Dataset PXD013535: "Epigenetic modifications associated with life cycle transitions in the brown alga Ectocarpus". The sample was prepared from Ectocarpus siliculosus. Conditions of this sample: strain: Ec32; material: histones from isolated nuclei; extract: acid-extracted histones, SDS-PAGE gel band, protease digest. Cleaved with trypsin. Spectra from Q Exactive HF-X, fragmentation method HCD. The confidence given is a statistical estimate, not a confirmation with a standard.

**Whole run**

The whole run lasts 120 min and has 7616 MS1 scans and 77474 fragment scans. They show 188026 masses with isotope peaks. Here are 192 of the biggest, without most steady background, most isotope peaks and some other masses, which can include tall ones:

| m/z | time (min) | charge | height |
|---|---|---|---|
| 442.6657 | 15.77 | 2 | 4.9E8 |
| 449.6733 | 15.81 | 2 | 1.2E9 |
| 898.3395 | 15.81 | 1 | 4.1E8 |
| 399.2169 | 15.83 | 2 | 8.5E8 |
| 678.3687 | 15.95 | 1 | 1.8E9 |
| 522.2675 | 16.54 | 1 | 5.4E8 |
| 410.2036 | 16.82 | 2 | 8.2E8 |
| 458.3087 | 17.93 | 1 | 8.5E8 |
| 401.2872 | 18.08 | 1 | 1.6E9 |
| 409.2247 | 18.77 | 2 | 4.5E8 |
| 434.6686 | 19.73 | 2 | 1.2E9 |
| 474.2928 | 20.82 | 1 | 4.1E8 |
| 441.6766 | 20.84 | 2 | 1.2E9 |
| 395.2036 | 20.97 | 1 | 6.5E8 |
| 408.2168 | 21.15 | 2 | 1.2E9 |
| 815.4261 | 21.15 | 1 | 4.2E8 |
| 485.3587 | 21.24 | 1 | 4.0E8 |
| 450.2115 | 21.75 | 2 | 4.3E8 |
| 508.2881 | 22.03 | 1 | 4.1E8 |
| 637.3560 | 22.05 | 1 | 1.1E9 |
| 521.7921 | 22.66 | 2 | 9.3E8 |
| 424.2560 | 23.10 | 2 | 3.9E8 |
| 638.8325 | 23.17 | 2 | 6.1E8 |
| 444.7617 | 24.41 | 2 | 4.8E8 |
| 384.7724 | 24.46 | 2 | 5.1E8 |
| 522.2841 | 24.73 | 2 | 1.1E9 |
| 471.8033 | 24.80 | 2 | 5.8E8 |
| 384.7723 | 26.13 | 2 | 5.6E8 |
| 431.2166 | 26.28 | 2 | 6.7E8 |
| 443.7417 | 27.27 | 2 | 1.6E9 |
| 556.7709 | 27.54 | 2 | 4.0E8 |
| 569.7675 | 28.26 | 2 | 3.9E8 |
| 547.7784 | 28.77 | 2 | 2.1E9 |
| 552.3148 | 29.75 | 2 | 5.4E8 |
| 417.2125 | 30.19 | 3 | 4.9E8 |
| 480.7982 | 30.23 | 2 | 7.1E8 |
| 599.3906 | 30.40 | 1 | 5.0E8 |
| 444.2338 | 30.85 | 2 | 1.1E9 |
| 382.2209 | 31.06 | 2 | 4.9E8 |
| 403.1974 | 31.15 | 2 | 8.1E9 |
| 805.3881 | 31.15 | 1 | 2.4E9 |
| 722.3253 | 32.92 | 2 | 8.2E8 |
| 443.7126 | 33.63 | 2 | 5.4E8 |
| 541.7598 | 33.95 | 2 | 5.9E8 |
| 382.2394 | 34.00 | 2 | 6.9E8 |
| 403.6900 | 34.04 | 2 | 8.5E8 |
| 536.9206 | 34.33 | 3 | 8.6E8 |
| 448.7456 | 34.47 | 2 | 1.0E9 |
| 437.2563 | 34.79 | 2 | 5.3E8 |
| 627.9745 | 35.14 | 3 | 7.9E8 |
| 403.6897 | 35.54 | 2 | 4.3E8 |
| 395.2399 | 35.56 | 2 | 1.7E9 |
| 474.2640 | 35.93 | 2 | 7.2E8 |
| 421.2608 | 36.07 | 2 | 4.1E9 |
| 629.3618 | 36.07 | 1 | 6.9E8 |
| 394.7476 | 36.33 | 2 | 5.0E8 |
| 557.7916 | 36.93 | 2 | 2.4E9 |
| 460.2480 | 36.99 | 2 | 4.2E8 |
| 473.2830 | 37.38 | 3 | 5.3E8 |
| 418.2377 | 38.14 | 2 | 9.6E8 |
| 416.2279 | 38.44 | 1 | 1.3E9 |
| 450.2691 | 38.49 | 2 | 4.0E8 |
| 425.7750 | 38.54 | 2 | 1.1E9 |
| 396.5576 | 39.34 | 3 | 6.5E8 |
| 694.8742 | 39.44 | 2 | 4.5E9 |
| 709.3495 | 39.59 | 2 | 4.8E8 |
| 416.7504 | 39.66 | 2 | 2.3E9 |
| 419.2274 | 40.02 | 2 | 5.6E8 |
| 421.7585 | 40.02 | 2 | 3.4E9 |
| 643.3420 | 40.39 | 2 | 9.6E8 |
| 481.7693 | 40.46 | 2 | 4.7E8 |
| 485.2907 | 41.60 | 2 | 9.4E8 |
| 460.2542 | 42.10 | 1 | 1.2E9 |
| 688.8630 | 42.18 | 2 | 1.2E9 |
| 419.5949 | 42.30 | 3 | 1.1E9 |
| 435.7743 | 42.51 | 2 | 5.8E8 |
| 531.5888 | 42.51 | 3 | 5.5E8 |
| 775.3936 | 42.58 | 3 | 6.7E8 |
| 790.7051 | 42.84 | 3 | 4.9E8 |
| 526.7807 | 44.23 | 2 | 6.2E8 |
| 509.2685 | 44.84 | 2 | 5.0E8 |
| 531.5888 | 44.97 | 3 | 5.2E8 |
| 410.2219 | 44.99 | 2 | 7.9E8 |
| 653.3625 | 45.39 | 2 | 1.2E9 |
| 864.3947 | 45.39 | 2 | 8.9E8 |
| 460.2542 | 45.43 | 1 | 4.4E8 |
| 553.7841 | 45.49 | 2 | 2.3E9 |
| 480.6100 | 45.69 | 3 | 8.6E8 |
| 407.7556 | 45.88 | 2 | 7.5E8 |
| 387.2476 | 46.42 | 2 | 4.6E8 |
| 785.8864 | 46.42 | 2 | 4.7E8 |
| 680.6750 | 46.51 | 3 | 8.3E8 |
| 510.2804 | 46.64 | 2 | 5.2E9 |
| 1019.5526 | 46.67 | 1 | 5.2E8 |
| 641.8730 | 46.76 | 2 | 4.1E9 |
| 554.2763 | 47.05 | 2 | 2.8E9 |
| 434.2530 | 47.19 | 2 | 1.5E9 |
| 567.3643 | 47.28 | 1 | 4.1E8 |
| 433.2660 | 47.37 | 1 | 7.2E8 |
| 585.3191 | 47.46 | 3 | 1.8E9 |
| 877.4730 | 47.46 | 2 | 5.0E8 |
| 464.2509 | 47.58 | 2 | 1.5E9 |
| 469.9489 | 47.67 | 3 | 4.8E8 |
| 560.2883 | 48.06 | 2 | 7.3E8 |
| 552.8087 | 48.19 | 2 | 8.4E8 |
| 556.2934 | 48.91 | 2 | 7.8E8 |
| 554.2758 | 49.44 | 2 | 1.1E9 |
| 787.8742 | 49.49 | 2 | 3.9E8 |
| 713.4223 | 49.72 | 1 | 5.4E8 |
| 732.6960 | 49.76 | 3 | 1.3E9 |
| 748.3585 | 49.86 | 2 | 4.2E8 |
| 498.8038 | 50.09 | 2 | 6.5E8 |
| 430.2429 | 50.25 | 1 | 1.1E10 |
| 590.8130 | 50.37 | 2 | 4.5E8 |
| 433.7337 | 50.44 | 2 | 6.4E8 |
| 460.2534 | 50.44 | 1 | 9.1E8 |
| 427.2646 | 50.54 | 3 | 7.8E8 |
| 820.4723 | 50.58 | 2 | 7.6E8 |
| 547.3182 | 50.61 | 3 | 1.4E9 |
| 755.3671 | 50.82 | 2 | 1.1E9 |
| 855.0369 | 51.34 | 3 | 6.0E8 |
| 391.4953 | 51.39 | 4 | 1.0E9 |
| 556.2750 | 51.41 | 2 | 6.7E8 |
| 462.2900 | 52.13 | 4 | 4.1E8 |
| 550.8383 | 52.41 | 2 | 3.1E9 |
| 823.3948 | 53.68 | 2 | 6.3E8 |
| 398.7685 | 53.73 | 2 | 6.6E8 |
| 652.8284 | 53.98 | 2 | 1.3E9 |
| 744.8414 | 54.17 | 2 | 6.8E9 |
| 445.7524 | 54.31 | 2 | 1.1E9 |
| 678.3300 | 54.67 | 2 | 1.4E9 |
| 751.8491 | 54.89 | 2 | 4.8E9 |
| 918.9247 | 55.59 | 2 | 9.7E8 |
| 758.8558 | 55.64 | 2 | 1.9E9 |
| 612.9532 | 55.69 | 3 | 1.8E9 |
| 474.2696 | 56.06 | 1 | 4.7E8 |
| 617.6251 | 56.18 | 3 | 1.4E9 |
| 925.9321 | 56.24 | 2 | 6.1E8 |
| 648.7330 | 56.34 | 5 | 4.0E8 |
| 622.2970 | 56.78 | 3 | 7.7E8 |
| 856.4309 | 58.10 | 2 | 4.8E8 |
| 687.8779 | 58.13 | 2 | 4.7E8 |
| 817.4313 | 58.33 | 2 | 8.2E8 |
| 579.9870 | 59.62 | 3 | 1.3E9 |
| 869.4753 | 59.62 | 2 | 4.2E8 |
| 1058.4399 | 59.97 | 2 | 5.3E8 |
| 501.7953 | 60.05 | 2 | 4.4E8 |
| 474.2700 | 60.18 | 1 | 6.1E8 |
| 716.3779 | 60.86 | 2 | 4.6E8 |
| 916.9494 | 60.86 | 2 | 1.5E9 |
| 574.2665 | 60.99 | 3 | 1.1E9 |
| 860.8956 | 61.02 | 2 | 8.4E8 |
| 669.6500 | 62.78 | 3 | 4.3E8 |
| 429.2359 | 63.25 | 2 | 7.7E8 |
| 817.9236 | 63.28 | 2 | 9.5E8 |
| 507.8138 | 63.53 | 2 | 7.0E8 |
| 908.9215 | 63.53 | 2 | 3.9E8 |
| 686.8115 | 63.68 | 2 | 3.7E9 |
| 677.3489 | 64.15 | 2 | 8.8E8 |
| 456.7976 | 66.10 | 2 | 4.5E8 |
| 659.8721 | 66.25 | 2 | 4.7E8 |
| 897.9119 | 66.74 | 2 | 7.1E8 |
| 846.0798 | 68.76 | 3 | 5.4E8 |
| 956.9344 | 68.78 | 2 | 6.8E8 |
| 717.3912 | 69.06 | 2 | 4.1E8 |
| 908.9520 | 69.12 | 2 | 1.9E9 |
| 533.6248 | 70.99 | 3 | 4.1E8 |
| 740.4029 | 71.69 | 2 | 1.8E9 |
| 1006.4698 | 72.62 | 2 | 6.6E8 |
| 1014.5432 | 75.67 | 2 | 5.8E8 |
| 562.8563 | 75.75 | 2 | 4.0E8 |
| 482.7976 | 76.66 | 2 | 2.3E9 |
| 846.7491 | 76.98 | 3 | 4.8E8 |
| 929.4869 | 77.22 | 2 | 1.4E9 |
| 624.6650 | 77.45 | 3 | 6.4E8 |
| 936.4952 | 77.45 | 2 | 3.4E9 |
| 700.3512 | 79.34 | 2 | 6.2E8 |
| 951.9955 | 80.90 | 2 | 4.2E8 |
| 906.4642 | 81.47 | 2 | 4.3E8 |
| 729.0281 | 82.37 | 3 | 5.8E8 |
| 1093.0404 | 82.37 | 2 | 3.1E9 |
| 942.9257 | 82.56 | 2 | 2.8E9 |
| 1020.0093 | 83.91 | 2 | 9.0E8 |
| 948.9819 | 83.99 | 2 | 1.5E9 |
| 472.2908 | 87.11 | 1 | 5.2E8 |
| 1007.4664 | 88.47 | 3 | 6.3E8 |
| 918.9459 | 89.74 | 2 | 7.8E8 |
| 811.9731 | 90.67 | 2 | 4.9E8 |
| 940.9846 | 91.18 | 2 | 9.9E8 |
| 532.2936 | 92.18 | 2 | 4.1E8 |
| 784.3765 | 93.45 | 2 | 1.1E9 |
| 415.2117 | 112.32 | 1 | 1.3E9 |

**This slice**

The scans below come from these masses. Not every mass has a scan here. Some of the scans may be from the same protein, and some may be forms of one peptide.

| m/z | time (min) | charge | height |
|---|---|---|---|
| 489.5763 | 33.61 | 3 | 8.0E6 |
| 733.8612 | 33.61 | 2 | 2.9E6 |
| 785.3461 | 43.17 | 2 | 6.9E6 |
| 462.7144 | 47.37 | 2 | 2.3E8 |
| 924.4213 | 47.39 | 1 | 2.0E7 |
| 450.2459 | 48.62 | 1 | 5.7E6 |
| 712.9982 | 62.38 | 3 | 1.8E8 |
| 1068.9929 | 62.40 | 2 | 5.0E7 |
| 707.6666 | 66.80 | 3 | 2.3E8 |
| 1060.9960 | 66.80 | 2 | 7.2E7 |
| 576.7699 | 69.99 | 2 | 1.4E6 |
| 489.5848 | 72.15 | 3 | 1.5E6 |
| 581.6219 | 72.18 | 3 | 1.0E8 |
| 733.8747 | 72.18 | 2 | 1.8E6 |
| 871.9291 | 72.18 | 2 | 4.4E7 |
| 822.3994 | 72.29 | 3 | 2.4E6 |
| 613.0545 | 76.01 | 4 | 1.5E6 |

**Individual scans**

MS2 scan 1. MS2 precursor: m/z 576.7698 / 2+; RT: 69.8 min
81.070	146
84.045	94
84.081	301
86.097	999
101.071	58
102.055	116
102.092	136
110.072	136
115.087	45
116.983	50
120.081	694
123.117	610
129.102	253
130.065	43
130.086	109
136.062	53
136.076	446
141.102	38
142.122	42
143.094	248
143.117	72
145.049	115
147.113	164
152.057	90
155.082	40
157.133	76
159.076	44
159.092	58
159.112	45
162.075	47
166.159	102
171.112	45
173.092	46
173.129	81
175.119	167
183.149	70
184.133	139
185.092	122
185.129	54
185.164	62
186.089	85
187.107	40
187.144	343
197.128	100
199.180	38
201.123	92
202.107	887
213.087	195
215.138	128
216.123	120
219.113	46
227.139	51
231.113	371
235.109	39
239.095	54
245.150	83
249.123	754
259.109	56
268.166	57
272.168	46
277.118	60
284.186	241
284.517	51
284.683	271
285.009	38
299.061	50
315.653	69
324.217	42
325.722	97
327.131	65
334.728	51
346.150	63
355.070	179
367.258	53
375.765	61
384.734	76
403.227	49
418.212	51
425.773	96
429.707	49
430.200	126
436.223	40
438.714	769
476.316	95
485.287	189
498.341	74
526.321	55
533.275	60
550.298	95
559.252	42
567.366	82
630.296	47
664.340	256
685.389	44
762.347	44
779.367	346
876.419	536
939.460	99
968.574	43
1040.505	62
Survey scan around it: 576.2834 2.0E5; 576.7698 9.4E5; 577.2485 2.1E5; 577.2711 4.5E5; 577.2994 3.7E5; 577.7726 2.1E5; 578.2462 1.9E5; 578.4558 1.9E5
Leading candidate: EFPDNFRLD
Reliability: 0.99
Protein: ferredoxin--NADP(+) reductase (Esi_0112_0005, D8LCX8)
Peaks accounted for: 84.05 = imm E-18, 86.10 = imm L/I, 102.06 = a1, 120.08 = imm F, 249.12 = a2, 259.11 = b2-18, 277.12 = b2, 327.13 = int. PDN, 403.23 = y3, 429.71 = y7-18(2+), 430.20 = y7-17(2+), 438.71 = y7(2+), 533.28 = y4-17, 550.30 = y4, 630.30 = int. PDNFR, 664.34 = y5, 762.35 = y6-17, 779.37 = y6, 876.42 = y7

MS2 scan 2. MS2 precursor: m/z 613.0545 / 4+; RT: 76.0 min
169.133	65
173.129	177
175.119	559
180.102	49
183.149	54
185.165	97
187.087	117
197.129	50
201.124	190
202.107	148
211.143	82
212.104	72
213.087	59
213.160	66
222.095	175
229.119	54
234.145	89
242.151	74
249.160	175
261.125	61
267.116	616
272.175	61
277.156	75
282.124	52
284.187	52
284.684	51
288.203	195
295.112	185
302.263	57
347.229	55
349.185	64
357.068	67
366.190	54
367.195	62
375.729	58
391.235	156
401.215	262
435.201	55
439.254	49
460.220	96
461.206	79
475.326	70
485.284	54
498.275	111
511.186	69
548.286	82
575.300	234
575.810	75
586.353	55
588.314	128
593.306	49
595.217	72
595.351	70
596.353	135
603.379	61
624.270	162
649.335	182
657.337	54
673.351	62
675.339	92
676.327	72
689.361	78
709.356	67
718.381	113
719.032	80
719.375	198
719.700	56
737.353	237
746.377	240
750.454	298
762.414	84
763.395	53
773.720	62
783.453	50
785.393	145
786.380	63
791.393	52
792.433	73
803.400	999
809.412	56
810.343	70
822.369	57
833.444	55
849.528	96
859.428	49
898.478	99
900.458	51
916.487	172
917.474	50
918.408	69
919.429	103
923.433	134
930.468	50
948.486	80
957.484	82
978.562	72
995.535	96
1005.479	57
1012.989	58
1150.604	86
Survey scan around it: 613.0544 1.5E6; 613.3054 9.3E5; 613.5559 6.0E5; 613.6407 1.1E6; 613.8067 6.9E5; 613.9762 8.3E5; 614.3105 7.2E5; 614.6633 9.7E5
Leading candidate: MYIQDKVEEYGDEVFQKLSK
Reliability: 0.99
Protein: ferredoxin--NADP(+) reductase (Esi_0112_0005, D8LCX8)
Peaks accounted for: 234.15 = y2, 267.12 = a2, 295.11 = b2, 347.23 = y3, 375.73 = y6(2+), 475.33 = y4, 575.81 = y10(2+), 586.35 = y5-17, 603.38 = y5, 657.34 = y11(2+), 719.03 = y18(3+), 750.45 = y6, 786.38 = y13(2+), 849.53 = y7, 948.49 = y16-18(2+), 957.48 = y16(2+), 978.56 = y8, 1012.99 = y17-17(2+), 1150.60 = y10

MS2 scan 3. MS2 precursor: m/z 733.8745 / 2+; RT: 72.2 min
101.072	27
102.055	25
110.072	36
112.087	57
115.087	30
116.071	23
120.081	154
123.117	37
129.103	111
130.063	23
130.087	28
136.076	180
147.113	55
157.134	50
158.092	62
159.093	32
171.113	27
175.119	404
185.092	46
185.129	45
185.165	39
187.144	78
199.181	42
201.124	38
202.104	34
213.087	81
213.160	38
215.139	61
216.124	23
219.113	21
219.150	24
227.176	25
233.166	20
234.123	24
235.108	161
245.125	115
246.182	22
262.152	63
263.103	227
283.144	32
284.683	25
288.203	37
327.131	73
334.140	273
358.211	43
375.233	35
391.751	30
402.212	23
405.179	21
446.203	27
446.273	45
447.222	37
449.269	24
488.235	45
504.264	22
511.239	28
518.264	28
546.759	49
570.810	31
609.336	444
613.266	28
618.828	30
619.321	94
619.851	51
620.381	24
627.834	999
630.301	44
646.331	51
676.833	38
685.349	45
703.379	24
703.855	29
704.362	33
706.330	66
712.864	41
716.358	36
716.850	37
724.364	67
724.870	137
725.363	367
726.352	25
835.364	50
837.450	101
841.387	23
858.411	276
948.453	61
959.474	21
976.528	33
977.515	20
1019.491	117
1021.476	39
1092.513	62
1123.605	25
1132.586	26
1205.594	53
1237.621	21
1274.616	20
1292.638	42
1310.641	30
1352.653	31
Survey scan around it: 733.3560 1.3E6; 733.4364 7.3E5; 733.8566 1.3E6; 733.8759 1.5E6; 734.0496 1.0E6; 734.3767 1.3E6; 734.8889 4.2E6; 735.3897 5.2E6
Leading candidate: PDNFRLDYALSR
Reliability: 0.99
Protein: ferredoxin--NADP(+) reductase (Esi_0112_0005, D8LCX8)
Peaks accounted for: 112.09 = imm R-17, 120.08 = imm F, 136.08 = imm Y, 157.13 = int. AL-28, 158.09 = y1-17, 175.12 = y1, 185.09 = a2, 185.13 = int. AL, 201.12 = int. LS, 213.09 = b2, 235.11 = int. YA, 245.13 = y2-17, 262.15 = y2, 327.13 = b3, 358.21 = y3-17, 375.23 = y3, 446.27 = y4, 511.24 = b8(2+), 546.76 = b9(2+), 570.81 = y9(2+), 609.34 = y5, 618.83 = y10-18(2+), 619.32 = y10-17(2+), 627.83 = y10(2+), 630.30 = b5, 676.83 = y11-17(2+), 685.35 = y11(2+), 724.36 = y6, 724.87 = p-18(2+), 725.36 = p-17(2+), 726.35 = b6-17, 837.45 = y7, 841.39 = b7-17, 858.41 = b7, 976.53 = y8-17, 1021.48 = b8, 1092.51 = b9, 1205.59 = b10, 1274.62 = b11-18, 1292.64 = b11, 1352.65 = y11-17

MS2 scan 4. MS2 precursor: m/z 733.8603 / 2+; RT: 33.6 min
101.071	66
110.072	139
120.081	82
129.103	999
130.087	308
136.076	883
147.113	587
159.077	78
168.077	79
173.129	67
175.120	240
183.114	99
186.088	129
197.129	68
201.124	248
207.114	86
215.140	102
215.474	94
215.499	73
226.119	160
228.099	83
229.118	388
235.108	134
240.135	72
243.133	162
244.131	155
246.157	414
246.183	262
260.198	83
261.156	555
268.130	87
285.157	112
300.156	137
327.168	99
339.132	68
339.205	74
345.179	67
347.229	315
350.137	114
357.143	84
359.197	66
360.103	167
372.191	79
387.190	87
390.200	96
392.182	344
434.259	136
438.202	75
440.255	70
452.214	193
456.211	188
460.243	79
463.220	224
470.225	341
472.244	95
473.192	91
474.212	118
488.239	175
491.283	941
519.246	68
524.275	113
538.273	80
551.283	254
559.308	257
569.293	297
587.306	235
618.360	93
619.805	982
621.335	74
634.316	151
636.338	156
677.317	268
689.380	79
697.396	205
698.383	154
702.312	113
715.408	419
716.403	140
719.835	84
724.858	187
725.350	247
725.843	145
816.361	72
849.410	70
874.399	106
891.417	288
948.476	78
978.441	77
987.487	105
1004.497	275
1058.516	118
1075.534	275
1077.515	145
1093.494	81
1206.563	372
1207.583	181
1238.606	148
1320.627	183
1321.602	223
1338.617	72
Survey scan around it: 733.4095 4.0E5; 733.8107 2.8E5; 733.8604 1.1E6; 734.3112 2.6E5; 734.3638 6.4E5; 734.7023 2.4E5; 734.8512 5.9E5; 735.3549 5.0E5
Leading candidate: LDYALSREQ[+0.9840]ENK
Reliability: 0.99
Protein: ferredoxin--NADP(+) reductase (Esi_0112_0005, D8LCX8)
Peaks accounted for: 129.10 = y1-18, 130.09 = y1-17, 136.08 = imm Y, 147.11 = y1, 201.12 = a2, 207.11 = int. YA-28, 229.12 = b2, 235.11 = int. YA, 244.13 = y2-17, 261.16 = y2, 350.14 = int. DYA, 372.19 = y3-18, 390.20 = y3, 392.18 = b3, 463.22 = b4, 519.25 = y4, 538.27 = y9(2+), 619.81 = y10(2+), 677.32 = y11(2+), 724.86 = p-18(2+), 725.35 = p-17(2+), 874.40 = y7-17, 891.42 = y7, 948.48 = b8, 987.49 = y8-17, 1004.50 = y8, 1058.52 = y9-17, 1075.53 = y9, 1077.52 = b9, 1206.56 = b10, 1238.61 = y10

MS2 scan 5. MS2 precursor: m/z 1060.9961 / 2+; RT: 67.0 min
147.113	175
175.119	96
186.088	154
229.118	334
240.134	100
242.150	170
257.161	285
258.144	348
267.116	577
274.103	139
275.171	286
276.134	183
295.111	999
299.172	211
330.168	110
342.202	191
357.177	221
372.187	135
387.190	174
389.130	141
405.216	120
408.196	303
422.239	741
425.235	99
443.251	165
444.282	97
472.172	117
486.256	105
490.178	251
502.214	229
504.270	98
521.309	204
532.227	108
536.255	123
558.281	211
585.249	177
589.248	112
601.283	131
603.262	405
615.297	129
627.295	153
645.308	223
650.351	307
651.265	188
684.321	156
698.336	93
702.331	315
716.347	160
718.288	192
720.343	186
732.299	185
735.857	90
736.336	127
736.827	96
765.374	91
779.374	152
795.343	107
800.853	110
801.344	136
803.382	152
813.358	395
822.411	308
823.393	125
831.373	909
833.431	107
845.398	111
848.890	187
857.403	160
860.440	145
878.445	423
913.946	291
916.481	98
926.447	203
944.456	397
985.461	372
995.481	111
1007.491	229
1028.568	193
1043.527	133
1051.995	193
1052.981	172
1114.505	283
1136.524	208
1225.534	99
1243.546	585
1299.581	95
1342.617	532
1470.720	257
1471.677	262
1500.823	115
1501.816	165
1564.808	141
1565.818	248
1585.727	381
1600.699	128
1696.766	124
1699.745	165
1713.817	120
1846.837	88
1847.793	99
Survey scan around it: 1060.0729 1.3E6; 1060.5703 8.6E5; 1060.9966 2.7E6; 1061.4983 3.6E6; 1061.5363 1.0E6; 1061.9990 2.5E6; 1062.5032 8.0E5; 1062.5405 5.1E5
Relative to scan 2, the neutral mass is about 328.21 Da lighter. Recurring here: that scan's b2. Moved by the same mass: that scan's y4 to 147.11 (y1 here), y5 to 275.17 (y2 here), y6 to 422.24 (y3 here), y7 to 521.31 (y4 here), y8 to 650.35 (y5 here).
Leading candidate: MYIQDKVEEYGDEVFQK
Reliability: 0.99
Protein: ferredoxin--NADP(+) reductase (Esi_0112_0005, D8LCX8)
Peaks accounted for: 147.11 = y1, 229.12 = int. VE, 242.15 = int. IQ, 257.16 = y2-18, 258.14 = y2-17, 267.12 = a2, 275.17 = y2, 276.13 = int. FQ, 295.11 = b2, 357.18 = int. IQD, 372.19 = int. QDK, 405.22 = y3-17, 408.20 = b3, 422.24 = y3, 486.26 = int. KVEE, 521.31 = y4, 536.26 = b4, 650.35 = y5, 735.86 = y12(2+), 736.34 = b12(2+), 765.37 = y6, 779.37 = b6, 800.85 = b13(2+), 822.41 = y7, 848.89 = y14-17(2+), 857.40 = y14(2+), 860.44 = b7-18, 878.45 = b7, 913.95 = y15(2+), 985.46 = y8, 995.48 = y16(2+), 1007.49 = b8, 1052.00 = p-18(2+), 1114.51 = y9, 1136.52 = b9, 1225.53 = y10-18, 1243.55 = y10, 1299.58 = b10, 1342.62 = y11, 1470.72 = y12, 1585.73 = y13, 1600.70 = b13, 1696.77 = y14-17, 1699.75 = b14, 1713.82 = y14, 1846.84 = b15

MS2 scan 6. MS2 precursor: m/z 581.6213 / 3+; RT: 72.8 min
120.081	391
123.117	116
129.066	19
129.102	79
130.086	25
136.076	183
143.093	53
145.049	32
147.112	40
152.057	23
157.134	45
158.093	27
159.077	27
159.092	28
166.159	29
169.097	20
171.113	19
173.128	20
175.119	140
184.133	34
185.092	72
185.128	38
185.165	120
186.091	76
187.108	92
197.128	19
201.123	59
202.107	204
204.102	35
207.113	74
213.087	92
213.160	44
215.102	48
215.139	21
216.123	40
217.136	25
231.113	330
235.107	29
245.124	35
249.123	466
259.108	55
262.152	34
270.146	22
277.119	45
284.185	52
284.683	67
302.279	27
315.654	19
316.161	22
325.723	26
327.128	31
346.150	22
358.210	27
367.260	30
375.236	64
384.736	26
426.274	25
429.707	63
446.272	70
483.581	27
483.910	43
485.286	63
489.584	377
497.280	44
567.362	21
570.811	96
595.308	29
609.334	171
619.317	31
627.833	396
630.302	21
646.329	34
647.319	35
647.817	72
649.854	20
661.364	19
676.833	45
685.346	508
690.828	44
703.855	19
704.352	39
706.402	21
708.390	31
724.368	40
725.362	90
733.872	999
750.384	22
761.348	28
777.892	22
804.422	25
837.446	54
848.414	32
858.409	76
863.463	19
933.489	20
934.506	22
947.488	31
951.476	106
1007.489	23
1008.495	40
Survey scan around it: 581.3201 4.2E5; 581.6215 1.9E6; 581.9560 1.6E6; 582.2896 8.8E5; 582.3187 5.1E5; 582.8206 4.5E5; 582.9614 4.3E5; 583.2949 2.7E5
Relative to scan 3, this peptide measures about 276.11 Da heavier. The two peak together, so the shorter may have broken off the longer in the ion source. The peaks in common include scan 3's y3, y4, y5, y6, y7, y9(2+), y10(2+) and y11(2+).
Leading candidate: EFPDNFRLDYALSR
Reliability: 0.99
Protein: ferredoxin--NADP(+) reductase (Esi_0112_0005, D8LCX8)
Peaks accounted for: 120.08 = imm F, 136.08 = imm Y, 157.13 = int. AL-28, 158.09 = y1-17, 173.13 = int. LS-28, 175.12 = y1, 185.09 = int. PD-28, 185.13 = int. AL, 201.12 = int. LS, 207.11 = int. YA-28, 213.09 = int. PD, 235.11 = int. YA, 245.12 = y2-17, 249.12 = a2, 259.11 = b2-18, 262.15 = y2, 277.12 = b2, 327.13 = int. PDN, 358.21 = y3-17, 375.24 = y3, 446.27 = y4, 489.58 = y12(3+), 497.28 = y8(2+), 570.81 = y9(2+), 609.33 = y5, 619.32 = y10-17(2+), 627.83 = y10(2+), 630.30 = int. PDNFR, 676.83 = y11-17(2+), 685.35 = y11(2+), 724.37 = y6, 725.36 = y12-17(2+), 733.87 = y12(2+), 837.45 = y7

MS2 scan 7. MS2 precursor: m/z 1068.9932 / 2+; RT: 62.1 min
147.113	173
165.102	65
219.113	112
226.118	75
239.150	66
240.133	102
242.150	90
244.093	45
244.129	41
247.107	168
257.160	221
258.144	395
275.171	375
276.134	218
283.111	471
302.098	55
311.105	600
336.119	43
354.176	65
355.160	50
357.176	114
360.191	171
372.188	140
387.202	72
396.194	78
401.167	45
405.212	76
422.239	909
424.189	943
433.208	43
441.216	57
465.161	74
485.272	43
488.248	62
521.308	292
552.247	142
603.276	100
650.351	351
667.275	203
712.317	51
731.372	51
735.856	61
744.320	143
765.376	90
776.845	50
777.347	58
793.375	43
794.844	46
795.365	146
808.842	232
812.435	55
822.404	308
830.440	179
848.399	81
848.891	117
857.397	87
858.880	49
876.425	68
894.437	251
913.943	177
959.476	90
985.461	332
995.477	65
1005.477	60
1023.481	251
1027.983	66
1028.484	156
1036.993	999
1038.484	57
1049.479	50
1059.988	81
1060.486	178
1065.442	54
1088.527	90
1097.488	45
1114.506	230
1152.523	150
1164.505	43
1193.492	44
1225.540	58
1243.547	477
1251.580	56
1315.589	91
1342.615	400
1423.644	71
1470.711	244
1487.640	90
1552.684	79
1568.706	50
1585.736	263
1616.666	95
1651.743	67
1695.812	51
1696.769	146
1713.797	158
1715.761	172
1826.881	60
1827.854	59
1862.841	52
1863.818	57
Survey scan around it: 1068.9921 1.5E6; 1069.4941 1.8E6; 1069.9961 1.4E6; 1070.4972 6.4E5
Relative to scan 5, the neutral mass is about 15.99 Da heavier. Recurring here: that scan's y11, y12, y12(2+), y13, y14, y14(2+), y15(2+) and y16(2+). Shifted by that mass: scan 5's b2 to 311.11, b3 to 424.19, b4 to 552.25, b6 to 795.37, b7 to 894.44.
Leading candidate: M[+15.9949]YIQDKVEEYGDEVFQK
Reliability: 0.99
Protein: ferredoxin--NADP(+) reductase (Esi_0112_0005, D8LCX8)
Peaks accounted for: 147.11 = y1, 242.15 = int. IQ, 244.09 = int. QD, 244.13 = int. DK, 247.11 = b2-64, 257.16 = y2-18, 258.14 = y2-17, 275.17 = y2, 276.13 = int. FQ, 283.11 = a2, 302.10 = int. GDE, 311.11 = b2, 336.12 = int. YGD, 357.18 = int. IQD, 360.19 = b3-64, 372.19 = int. QDK, 396.19 = a3, 401.17 = int. GDEV, 405.21 = y3-17, 422.24 = y3, 424.19 = b3, 465.16 = int. EYGD, 485.27 = int. IQDK, 488.25 = b4-64, 521.31 = y4, 552.25 = b4, 603.28 = b5-64, 650.35 = y5, 667.28 = b5, 731.37 = b6-64, 735.86 = y12(2+), 744.32 = b12(2+), 765.38 = y6, 793.38 = y13(2+), 795.37 = b6, 808.84 = b13(2+), 822.40 = y7, 830.44 = b7-64, 848.40 = y14-18(2+), 848.89 = y14-17(2+), 857.40 = y14(2+), 876.43 = b7-18, 894.44 = b7, 913.94 = y15(2+), 959.48 = b8-64, 985.46 = y8, 995.48 = y16(2+), 1005.48 = b8-18, 1023.48 = b8, 1036.99 = p-64(2+), 1059.99 = p-18(2+), 1060.49 = p-17(2+), 1088.53 = b9-64, 1114.51 = y9, 1152.52 = b9, 1225.54 = y10-18, 1243.55 = y10, 1251.58 = b10-64, 1315.59 = b10, 1342.62 = y11, 1423.64 = b12-64, 1470.71 = y12, 1487.64 = b12, 1552.68 = b13-64, 1568.71 = y13-17, 1585.74 = y13, 1616.67 = b13, 1651.74 = b14-64, 1696.77 = y14-17, 1713.80 = y14, 1826.88 = y15

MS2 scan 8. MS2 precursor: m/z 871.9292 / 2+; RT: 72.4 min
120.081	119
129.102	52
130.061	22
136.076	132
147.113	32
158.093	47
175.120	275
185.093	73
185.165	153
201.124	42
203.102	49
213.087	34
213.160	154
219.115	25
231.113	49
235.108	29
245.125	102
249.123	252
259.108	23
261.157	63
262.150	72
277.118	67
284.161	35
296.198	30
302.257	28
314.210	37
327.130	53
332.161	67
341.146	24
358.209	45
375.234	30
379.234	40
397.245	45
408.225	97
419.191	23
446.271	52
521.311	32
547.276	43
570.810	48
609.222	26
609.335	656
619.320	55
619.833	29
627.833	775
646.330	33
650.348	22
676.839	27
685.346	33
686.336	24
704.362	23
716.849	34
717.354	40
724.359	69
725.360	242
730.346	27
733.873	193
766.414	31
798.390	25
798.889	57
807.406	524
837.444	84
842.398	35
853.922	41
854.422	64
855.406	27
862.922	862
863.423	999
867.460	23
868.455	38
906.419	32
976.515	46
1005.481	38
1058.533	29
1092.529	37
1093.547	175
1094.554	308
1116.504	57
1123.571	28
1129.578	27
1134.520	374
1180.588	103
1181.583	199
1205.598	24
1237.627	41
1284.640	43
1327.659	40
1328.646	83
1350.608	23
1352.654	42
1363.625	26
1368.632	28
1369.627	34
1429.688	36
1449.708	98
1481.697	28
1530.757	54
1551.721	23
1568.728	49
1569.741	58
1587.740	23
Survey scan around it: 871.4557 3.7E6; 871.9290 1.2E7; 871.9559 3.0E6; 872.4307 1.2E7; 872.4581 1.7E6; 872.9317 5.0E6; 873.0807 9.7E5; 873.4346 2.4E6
The same neutral mass as scan 6, at another charge and at about the same time. Recurring here: scan 6's y4, y5, y6, y7, y9(2+), y10(2+), y11(2+) and y12(2+).
Leading candidate: EFPDNFRLDYALSR
Reliability: 0.99
Protein: ferredoxin--NADP(+) reductase (Esi_0112_0005, D8LCX8)
Peaks accounted for: 120.08 = imm F, 136.08 = imm Y, 158.09 = y1-17, 175.12 = y1, 185.09 = int. PD-28, 201.12 = int. LS, 213.09 = int. PD, 235.11 = int. YA, 245.13 = y2-17, 249.12 = a2, 259.11 = b2-18, 262.15 = y2, 277.12 = b2, 327.13 = int. PDN, 358.21 = y3-17, 375.23 = y3, 446.27 = y4, 570.81 = y9(2+), 609.34 = y5, 619.32 = y10-17(2+), 627.83 = y10(2+), 676.84 = y11-17(2+), 685.35 = y11(2+), 724.36 = y6, 725.36 = y12-17(2+), 733.87 = y12(2+), 798.89 = y13-17(2+), 807.41 = y13(2+), 837.44 = y7, 862.92 = p-18(2+), 863.42 = p-18(2+) iso1, 976.52 = y8-17, 1116.50 = b9-18, 1134.52 = b9, 1237.63 = y10-17, 1350.61 = b11-18, 1352.65 = y11-17, 1368.63 = b11, 1369.63 = b11 iso1, 1449.71 = y12-17, 1481.70 = b12, 1551.72 = b13-17, 1568.73 = b13, 1569.74 = b13 iso1

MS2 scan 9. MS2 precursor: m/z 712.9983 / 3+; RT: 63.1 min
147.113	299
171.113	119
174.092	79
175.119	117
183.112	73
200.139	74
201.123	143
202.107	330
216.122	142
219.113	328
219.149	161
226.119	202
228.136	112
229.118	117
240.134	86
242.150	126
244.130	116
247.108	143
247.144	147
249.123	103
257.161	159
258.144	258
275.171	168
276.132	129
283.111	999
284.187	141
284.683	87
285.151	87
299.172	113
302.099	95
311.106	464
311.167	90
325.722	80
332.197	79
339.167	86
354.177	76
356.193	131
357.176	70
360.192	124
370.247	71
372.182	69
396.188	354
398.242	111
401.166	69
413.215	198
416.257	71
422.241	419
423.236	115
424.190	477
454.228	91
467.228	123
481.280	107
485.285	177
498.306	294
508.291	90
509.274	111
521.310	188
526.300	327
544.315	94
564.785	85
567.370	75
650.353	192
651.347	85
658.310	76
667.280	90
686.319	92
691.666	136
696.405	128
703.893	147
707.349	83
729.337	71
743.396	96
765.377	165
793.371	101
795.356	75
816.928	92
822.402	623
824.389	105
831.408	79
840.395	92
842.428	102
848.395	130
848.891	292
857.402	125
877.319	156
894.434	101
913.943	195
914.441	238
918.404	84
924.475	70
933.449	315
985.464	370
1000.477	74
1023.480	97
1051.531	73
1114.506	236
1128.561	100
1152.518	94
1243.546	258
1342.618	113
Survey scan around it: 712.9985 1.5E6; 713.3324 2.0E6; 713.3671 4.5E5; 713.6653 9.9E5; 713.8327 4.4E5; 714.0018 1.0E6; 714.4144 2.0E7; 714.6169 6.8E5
Same neutral mass as scan 7, at another charge. Recurring here: that scan's y7, y8, y9, y10, y11, y13(2+), y14(2+) and y15(2+).
Leading candidate: M[+15.9949]YIQDKVEEYGDEVFQK
Reliability: 0.99
Protein: ferredoxin--NADP(+) reductase (Esi_0112_0005, D8LCX8)
Peaks accounted for: 147.11 = y1, 201.12 = int. VE-28, 219.15 = int. VF-28, 229.12 = int. VE, 242.15 = int. IQ, 244.13 = int. DK, 247.11 = b2-64, 247.14 = int. VF, 257.16 = y2-18, 258.14 = y2-17, 275.17 = y2, 276.13 = int. FQ, 283.11 = a2, 302.10 = int. GDE, 311.11 = b2, 357.18 = int. IQD, 360.19 = b3-64, 401.17 = int. GDEV, 422.24 = y3, 424.19 = b3, 521.31 = y4, 650.35 = y5, 667.28 = b5, 691.67 = p-64(3+), 765.38 = y6, 793.37 = y13(2+), 822.40 = y7, 848.40 = y14-18(2+), 848.89 = y14-17(2+), 857.40 = y14(2+), 894.43 = b7, 913.94 = y15(2+), 914.44 = y15(2+) iso1, 985.46 = y8, 1023.48 = b8, 1114.51 = y9, 1152.52 = b9, 1243.55 = y10, 1342.62 = y11

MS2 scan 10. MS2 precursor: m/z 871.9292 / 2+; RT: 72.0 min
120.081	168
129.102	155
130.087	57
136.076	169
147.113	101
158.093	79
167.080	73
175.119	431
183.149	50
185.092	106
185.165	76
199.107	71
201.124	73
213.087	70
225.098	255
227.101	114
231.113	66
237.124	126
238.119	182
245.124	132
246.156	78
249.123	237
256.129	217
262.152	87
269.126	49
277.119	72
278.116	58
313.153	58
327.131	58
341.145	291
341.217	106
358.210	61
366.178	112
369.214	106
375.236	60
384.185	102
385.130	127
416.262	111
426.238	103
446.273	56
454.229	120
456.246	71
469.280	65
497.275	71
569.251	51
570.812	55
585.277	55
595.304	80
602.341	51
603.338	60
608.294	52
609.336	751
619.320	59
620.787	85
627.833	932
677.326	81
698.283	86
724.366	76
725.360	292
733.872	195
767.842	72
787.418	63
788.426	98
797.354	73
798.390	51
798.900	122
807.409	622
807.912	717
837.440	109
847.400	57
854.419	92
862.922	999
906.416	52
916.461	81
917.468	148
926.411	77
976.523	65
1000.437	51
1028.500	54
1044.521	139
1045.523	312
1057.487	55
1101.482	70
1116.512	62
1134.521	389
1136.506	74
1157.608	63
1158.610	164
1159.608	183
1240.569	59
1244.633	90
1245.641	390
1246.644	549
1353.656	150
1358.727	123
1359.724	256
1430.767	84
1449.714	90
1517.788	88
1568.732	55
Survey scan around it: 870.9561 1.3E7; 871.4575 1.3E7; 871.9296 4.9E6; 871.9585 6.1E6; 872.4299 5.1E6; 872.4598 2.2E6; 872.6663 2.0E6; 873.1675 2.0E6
The same precursor as scan 8 and at about the same time. Recurring here: that scan's y4, y5, y6, y7, y9(2+), y10(2+), y12(2+) and y13(2+).
Leading candidate: EFPDNFRLDYALSR
Reliability: 0.99
Protein: ferredoxin--NADP(+) reductase (Esi_0112_0005, D8LCX8)
Peaks accounted for: 120.08 = imm F, 136.08 = imm Y, 158.09 = y1-17, 175.12 = y1, 185.09 = int. PD-28, 201.12 = int. LS, 213.09 = int. PD, 245.12 = y2-17, 249.12 = a2, 262.15 = y2, 277.12 = b2, 327.13 = int. PDN, 358.21 = y3-17, 375.24 = y3, 446.27 = y4, 497.28 = y8(2+), 570.81 = y9(2+), 609.34 = y5, 619.32 = y10-17(2+), 627.83 = y10(2+), 724.37 = y6, 725.36 = y12-17(2+), 733.87 = y12(2+), 798.90 = y13-17(2+), 807.41 = y13(2+), 807.91 = y13(2+) iso1, 837.44 = y7, 862.92 = p-18(2+), 906.42 = b7, 976.52 = y8-17, 1116.51 = b9-18, 1134.52 = b9, 1449.71 = y12-17, 1568.73 = b13

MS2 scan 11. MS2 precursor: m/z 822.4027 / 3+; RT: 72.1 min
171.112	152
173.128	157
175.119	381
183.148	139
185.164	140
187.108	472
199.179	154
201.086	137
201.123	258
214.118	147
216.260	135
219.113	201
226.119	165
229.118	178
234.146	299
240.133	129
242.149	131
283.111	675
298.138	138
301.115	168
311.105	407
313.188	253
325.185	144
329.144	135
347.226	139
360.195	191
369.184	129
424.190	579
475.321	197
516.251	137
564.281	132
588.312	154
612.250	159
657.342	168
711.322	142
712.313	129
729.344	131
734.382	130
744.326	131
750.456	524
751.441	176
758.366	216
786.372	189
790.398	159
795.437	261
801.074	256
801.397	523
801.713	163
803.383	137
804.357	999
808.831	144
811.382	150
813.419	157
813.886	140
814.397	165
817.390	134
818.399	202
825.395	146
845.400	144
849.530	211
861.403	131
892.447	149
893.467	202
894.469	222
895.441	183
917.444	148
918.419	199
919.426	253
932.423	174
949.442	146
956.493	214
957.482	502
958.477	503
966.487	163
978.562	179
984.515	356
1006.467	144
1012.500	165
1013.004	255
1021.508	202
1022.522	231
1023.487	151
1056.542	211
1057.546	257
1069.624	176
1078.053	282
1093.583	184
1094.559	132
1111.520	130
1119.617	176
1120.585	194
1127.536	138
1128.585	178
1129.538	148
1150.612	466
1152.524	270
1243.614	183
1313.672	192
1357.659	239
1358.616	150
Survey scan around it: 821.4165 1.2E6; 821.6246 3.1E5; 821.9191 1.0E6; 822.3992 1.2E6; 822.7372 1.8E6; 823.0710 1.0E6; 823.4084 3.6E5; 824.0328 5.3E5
Compared with scan 2, this peptide measures about 16.00 Da heavier. Shared peaks include that scan's y4, y6, y7, y8, y10, y11(2+), y13(2+) and y16(2+). Shifted by that mass: that scan's b2 to 311.11.
Leading candidate: M[+15.9949]YIQDKVEEYGDEVFQKLSK
Reliability: 0.99
Protein: ferredoxin--NADP(+) reductase (Esi_0112_0005, D8LCX8)
Peaks accounted for: 234.15 = y2, 283.11 = a2, 311.11 = b2, 347.23 = y3, 360.20 = b3-64, 424.19 = b3, 475.32 = y4, 657.34 = y11(2+), 744.33 = b12(2+), 750.46 = y6, 786.37 = y13(2+), 801.07 = p-64(3+), 808.83 = b13(2+), 849.53 = y7, 957.48 = y16(2+), 978.56 = y8, 1006.47 = b8-17, 1012.50 = y17-18(2+), 1013.00 = y17-17(2+), 1021.51 = y17(2+), 1023.49 = b8, 1078.05 = y18(2+), 1093.58 = y9, 1150.61 = y10, 1152.52 = b9, 1313.67 = y11

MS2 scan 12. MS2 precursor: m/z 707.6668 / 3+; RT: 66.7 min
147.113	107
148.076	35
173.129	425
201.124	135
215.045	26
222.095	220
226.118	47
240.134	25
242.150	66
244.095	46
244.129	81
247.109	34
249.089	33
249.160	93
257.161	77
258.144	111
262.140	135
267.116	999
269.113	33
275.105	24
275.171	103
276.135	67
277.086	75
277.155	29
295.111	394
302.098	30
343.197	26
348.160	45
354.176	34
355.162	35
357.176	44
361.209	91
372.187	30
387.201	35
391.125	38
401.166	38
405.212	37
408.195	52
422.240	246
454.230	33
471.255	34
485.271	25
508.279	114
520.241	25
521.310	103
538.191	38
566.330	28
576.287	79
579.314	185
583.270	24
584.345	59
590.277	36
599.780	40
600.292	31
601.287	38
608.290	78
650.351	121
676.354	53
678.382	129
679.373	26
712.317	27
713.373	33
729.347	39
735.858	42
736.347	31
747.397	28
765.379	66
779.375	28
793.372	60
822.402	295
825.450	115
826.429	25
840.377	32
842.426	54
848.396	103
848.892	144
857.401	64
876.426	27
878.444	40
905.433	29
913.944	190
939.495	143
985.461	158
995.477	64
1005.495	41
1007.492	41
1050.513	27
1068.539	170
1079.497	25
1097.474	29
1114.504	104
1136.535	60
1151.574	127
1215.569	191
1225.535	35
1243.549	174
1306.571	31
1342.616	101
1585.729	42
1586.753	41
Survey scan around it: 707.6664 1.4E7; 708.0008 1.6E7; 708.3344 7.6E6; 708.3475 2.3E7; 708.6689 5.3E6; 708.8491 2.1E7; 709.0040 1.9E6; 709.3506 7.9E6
The same neutral mass as scan 5, in a different charge state and at about the same time. The peaks in common include that scan's y9, y10, y11, y12(2+), y13, y14(2+), y15(2+) and y16(2+).
Leading candidate: MYIQDKVEEYGDEVFQK
Reliability: 0.99
Protein: ferredoxin--NADP(+) reductase (Esi_0112_0005, D8LCX8)
Peaks accounted for: 147.11 = y1, 242.15 = int. IQ, 244.13 = int. DK, 249.16 = int. YI-28, 257.16 = y2-18, 258.14 = y2-17, 267.12 = a2, 275.17 = y2, 276.14 = int. FQ, 277.16 = int. YI, 295.11 = b2, 302.10 = int. GDE, 343.20 = int. DKV, 357.18 = int. IQD, 372.19 = int. QDK, 401.17 = int. GDEV, 405.21 = y3-17, 408.20 = b3, 422.24 = y3, 471.26 = int. QDKV, 485.27 = int. IQDK, 520.24 = int. YIQD, 521.31 = y4, 650.35 = y5, 735.86 = y12(2+), 765.38 = y6, 779.38 = b6, 793.37 = y13(2+), 822.40 = y7, 848.40 = y14-18(2+), 848.89 = y14-17(2+), 857.40 = y14(2+), 878.44 = b7, 905.43 = y15-17(2+), 913.94 = y15(2+), 985.46 = y8, 995.48 = y16(2+), 1007.49 = b8, 1097.47 = y9-17, 1114.50 = y9, 1136.54 = b9, 1225.54 = y10-18, 1243.55 = y10, 1342.62 = y11, 1585.73 = y13
Probable co-eluting peptide: TVM[+15.9949]ENFVAFVDK/2 at m/z 708.35, with 201.12 = b2, 262.14 = y2, 348.16 = b3, 361.21 = y3, 508.28 = y4, 579.31 = y5, 678.38 = y6, 825.45 = y7, 939.50 = y8, 1068.54 = y9, 1215.57 = y10

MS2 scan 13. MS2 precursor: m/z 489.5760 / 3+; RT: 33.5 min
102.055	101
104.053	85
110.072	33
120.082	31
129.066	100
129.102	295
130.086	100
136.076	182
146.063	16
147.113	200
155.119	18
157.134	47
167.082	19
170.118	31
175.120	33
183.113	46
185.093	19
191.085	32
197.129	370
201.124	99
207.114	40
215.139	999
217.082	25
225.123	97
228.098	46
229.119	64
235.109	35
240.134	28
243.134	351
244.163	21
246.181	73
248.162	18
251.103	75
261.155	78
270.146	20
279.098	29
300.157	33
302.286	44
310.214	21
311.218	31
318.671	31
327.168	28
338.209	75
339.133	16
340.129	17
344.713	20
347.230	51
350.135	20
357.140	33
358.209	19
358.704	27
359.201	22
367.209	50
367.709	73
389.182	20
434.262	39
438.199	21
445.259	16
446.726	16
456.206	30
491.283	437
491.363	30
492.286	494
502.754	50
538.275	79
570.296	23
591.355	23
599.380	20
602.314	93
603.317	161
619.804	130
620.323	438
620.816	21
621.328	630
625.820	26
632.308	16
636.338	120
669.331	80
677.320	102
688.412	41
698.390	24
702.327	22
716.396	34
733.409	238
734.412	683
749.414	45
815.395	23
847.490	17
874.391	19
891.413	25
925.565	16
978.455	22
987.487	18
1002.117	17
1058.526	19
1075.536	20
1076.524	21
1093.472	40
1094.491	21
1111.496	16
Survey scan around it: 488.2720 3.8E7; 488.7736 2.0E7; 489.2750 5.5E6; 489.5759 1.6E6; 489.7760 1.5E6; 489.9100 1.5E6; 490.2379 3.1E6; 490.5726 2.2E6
The same neutral mass as scan 4, in a different charge state and at about the same time. Recurring here: scan 4's b2, y1, y2, y7, y9, y9(2+), y10(2+) and y11(2+).
Leading candidate: LDYALSREQ[+0.9840]ENK
Reliability: 0.75
Alternative assignments: LDYALSREQEN[+0.9840]K, probability 0.10
Localization is not certain.
Protein: ferredoxin--NADP(+) reductase (Esi_0112_0005, D8LCX8)
Peaks accounted for under the best match: 102.06 = imm E, 129.10 = y1-18, 130.09 = y1-17, 136.08 = imm Y, 147.11 = y1, 201.12 = a2, 229.12 = b2, 261.16 = y2, 502.75 = y8(2+), 538.28 = y9(2+), 619.80 = y10(2+), 677.32 = y11(2+), 874.39 = y7-17, 891.41 = y7, 987.49 = y8-17, 1058.53 = y9-17, 1075.54 = y9

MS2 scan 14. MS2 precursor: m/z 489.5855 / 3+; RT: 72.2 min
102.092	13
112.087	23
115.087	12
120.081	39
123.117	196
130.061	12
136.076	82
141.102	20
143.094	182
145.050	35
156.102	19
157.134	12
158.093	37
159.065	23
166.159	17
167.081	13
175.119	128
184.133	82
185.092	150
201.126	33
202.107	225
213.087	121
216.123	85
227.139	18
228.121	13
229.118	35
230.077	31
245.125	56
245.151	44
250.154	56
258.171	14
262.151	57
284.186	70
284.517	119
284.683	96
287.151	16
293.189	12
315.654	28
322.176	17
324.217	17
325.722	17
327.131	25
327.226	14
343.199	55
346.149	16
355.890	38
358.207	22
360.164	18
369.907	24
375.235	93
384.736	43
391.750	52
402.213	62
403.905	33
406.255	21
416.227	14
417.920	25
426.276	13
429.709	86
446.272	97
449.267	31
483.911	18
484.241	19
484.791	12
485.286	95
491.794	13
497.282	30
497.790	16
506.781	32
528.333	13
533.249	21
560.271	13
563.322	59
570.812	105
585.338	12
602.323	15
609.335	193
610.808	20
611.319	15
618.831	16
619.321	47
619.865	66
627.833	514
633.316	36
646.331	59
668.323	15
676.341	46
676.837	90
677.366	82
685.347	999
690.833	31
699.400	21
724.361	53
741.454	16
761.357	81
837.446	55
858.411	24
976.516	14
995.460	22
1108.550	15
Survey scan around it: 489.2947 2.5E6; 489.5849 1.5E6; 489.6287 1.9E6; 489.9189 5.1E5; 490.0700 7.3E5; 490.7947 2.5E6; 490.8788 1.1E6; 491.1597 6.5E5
The same neutral mass as scan 3, at another charge and at about the same time. The peaks in common include scan 3's y3, y4, y5, y6, y7, y9(2+), y10(2+) and y11(2+).
Leading candidate: PDNFRLDYALSR
Reliability: 0.99
Protein: ferredoxin--NADP(+) reductase (Esi_0112_0005, D8LCX8)
Peaks accounted for: 112.09 = imm R-17, 120.08 = imm F, 136.08 = imm Y, 158.09 = y1-17, 175.12 = y1, 185.09 = a2, 213.09 = b2, 229.12 = int. LD, 230.08 = int. DN, 245.13 = y2-17, 262.15 = y2, 315.65 = b5(2+), 327.13 = b3, 358.21 = y3-17, 375.24 = y3, 429.71 = b7(2+), 446.27 = y4, 483.91 = p-17(3+), 484.24 = p-17(3+) iso1, 497.28 = y8(2+), 533.25 = int. DNFR, 570.81 = y9(2+), 609.34 = y5, 618.83 = y10-18(2+), 619.32 = y10-17(2+), 627.83 = y10(2+), 676.34 = y11-18(2+), 676.84 = y11-17(2+), 685.35 = y11(2+), 724.36 = y6, 837.45 = y7, 858.41 = b7, 976.52 = y8-17

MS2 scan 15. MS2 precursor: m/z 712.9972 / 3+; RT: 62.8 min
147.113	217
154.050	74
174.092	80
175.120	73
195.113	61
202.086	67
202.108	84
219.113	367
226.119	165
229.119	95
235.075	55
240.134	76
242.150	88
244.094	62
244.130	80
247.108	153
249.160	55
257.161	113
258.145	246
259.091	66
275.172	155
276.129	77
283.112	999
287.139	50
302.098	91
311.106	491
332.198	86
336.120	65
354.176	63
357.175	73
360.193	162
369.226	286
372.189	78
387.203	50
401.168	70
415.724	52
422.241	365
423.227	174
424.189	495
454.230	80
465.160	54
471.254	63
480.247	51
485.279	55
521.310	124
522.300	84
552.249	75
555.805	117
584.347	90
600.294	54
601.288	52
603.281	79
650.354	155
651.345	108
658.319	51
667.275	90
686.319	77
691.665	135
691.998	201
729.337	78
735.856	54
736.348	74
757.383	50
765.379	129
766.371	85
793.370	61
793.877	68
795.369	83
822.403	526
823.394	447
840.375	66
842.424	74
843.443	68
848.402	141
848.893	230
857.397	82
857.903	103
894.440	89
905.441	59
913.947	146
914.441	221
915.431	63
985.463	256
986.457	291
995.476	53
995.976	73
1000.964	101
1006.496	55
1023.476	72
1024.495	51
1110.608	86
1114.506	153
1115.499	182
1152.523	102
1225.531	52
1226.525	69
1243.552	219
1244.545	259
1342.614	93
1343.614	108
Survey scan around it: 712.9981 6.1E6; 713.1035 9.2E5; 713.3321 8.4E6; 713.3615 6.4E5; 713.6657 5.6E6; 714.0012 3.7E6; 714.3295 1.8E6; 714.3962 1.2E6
Same neutral mass as scan 7, in a different charge state. The peaks in common include that scan's y9, y10, y11, y12(2+), y13(2+), y14(2+), y15(2+) and y16(2+).
Leading candidate: M[+15.9949]YIQDKVEEYGDEVFQK
Reliability: 0.99
Protein: ferredoxin--NADP(+) reductase (Esi_0112_0005, D8LCX8)
Peaks accounted for: 147.11 = y1, 229.12 = int. VE, 242.15 = int. IQ, 244.09 = int. QD, 244.13 = int. DK, 247.11 = b2-64, 257.16 = y2-18, 258.15 = y2-17, 259.09 = int. EE, 275.17 = y2, 283.11 = a2, 302.10 = int. GDE, 311.11 = b2, 336.12 = int. YGD, 357.18 = int. IQD, 360.19 = b3-64, 372.19 = int. QDK, 401.17 = int. GDEV, 422.24 = y3, 424.19 = b3, 465.16 = int. EYGD, 471.25 = int. QDKV, 521.31 = y4, 552.25 = b4, 603.28 = b5-64, 650.35 = y5, 667.28 = b5, 691.67 = p-64(3+), 692.00 = p-64(3+) iso1, 735.86 = y12(2+), 765.38 = y6, 793.37 = y13(2+), 793.88 = y13(2+) iso1, 795.37 = b6, 822.40 = y7, 848.40 = y14-18(2+), 848.89 = y14-17(2+), 857.40 = y14(2+), 857.90 = y14(2+) iso1, 894.44 = b7, 905.44 = y15-17(2+), 913.95 = y15(2+), 914.44 = y15(2+) iso1, 985.46 = y8, 986.46 = y16-18(2+), 995.48 = y16(2+), 995.98 = y16(2+) iso1, 1023.48 = b8, 1114.51 = y9, 1152.52 = b9, 1225.53 = y10-18, 1226.53 = y10-17, 1243.55 = y10, 1244.55 = y10 iso1, 1342.61 = y11, 1343.61 = y11 iso1

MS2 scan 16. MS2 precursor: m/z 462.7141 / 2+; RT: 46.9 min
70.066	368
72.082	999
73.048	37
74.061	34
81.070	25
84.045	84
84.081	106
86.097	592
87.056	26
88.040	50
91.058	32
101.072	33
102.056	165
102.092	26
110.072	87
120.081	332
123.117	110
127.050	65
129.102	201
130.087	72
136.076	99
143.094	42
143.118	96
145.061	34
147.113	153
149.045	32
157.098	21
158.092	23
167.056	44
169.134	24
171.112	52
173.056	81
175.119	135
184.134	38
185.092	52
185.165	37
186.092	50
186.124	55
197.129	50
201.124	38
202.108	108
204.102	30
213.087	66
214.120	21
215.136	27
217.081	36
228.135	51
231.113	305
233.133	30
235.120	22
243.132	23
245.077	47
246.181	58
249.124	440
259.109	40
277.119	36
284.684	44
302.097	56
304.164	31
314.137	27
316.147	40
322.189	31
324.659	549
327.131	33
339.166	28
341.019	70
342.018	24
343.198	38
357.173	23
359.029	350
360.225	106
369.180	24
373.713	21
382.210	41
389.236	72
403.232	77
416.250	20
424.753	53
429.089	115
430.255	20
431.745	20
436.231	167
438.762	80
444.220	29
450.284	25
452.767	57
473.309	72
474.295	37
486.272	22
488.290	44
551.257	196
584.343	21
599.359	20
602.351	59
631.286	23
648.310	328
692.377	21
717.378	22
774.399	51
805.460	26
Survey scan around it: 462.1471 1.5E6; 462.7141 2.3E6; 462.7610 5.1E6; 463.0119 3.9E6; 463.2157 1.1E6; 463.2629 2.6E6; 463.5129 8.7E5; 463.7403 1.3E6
Against scan 1, the neutral mass is about 228.11 Da lighter. Recurring here: that scan's b2. Shifted by that mass: that scan's y3 to 175.12 (y1 here), y4 to 322.19 (y2 here), y5 to 436.23 (y3 here), y6 to 551.26 (y4 here), y7 to 648.31 (y5 here).
Leading candidate: EFPDNFR
Reliability: 0.98
Protein: ferredoxin--NADP(+) reductase (Esi_0112_0005, D8LCX8)
Peaks accounted for: 70.07 = imm P, 84.05 = imm E-18, 87.06 = imm N, 88.04 = imm D, 102.06 = a1, 120.08 = imm F, 158.09 = y1-17, 175.12 = y1, 249.12 = a2, 259.11 = b2-18, 277.12 = b2, 316.15 = y5-17(2+), 322.19 = y2, 324.66 = y5(2+), 327.13 = int. PDN, 436.23 = y3, 551.26 = y4, 631.29 = y5-17, 648.31 = y5
Probable co-eluting peptide: IKHPSEIVAVGDEINVK/4 at m/z 462.76, with 147.11 = y1, 246.18 = y2, 360.23 = y3, 473.31 = y4, 602.35 = y5, 692.38 = b6, 717.38 = y6, 774.40 = y7, 805.46 = b7

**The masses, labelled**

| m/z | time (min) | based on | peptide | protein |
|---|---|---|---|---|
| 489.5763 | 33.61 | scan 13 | LDYALSREQ[+0.9840]ENK (site uncertain) | ferredoxin--NADP(+) reductase (D8LCX8) |
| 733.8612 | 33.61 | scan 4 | LDYALSREQ[+0.9840]ENK | ferredoxin--NADP(+) reductase (D8LCX8) |
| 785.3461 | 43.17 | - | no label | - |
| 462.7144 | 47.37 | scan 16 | EFPDNFR | ferredoxin--NADP(+) reductase (D8LCX8) |
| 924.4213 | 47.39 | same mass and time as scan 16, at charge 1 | EFPDNFR | ferredoxin--NADP(+) reductase (D8LCX8) |
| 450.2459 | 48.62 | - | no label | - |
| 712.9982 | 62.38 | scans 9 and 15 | M[+15.9949]YIQDKVEEYGDEVFQK | ferredoxin--NADP(+) reductase (D8LCX8) |
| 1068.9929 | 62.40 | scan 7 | M[+15.9949]YIQDKVEEYGDEVFQK | ferredoxin--NADP(+) reductase (D8LCX8) |
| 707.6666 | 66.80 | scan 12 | MYIQDKVEEYGDEVFQK | ferredoxin--NADP(+) reductase (D8LCX8) |
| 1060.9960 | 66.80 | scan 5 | MYIQDKVEEYGDEVFQK | ferredoxin--NADP(+) reductase (D8LCX8) |
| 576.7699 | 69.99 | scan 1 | EFPDNFRLD | ferredoxin--NADP(+) reductase (D8LCX8) |
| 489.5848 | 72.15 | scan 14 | PDNFRLDYALSR | ferredoxin--NADP(+) reductase (D8LCX8) |
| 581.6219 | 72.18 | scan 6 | EFPDNFRLDYALSR | ferredoxin--NADP(+) reductase (D8LCX8) |
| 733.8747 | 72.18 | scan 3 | PDNFRLDYALSR | ferredoxin--NADP(+) reductase (D8LCX8) |
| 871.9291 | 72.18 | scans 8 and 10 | EFPDNFRLDYALSR | ferredoxin--NADP(+) reductase (D8LCX8) |
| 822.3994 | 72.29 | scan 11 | M[+15.9949]YIQDKVEEYGDEVFQKLSK | ferredoxin--NADP(+) reductase (D8LCX8) |
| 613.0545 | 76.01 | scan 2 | MYIQDKVEEYGDEVFQKLSK | ferredoxin--NADP(+) reductase (D8LCX8) |

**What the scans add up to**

- Scans 1, 2, 3, 4, 5, 6, 7, 8, 9, 10, 11, 12, 13, 14, 15 and 16: 7 peptides of ferredoxin--NADP(+) reductase (Esi_0112_0005, D8LCX8). These scans cover residues 294-312 and 317-336 of its 414 residues.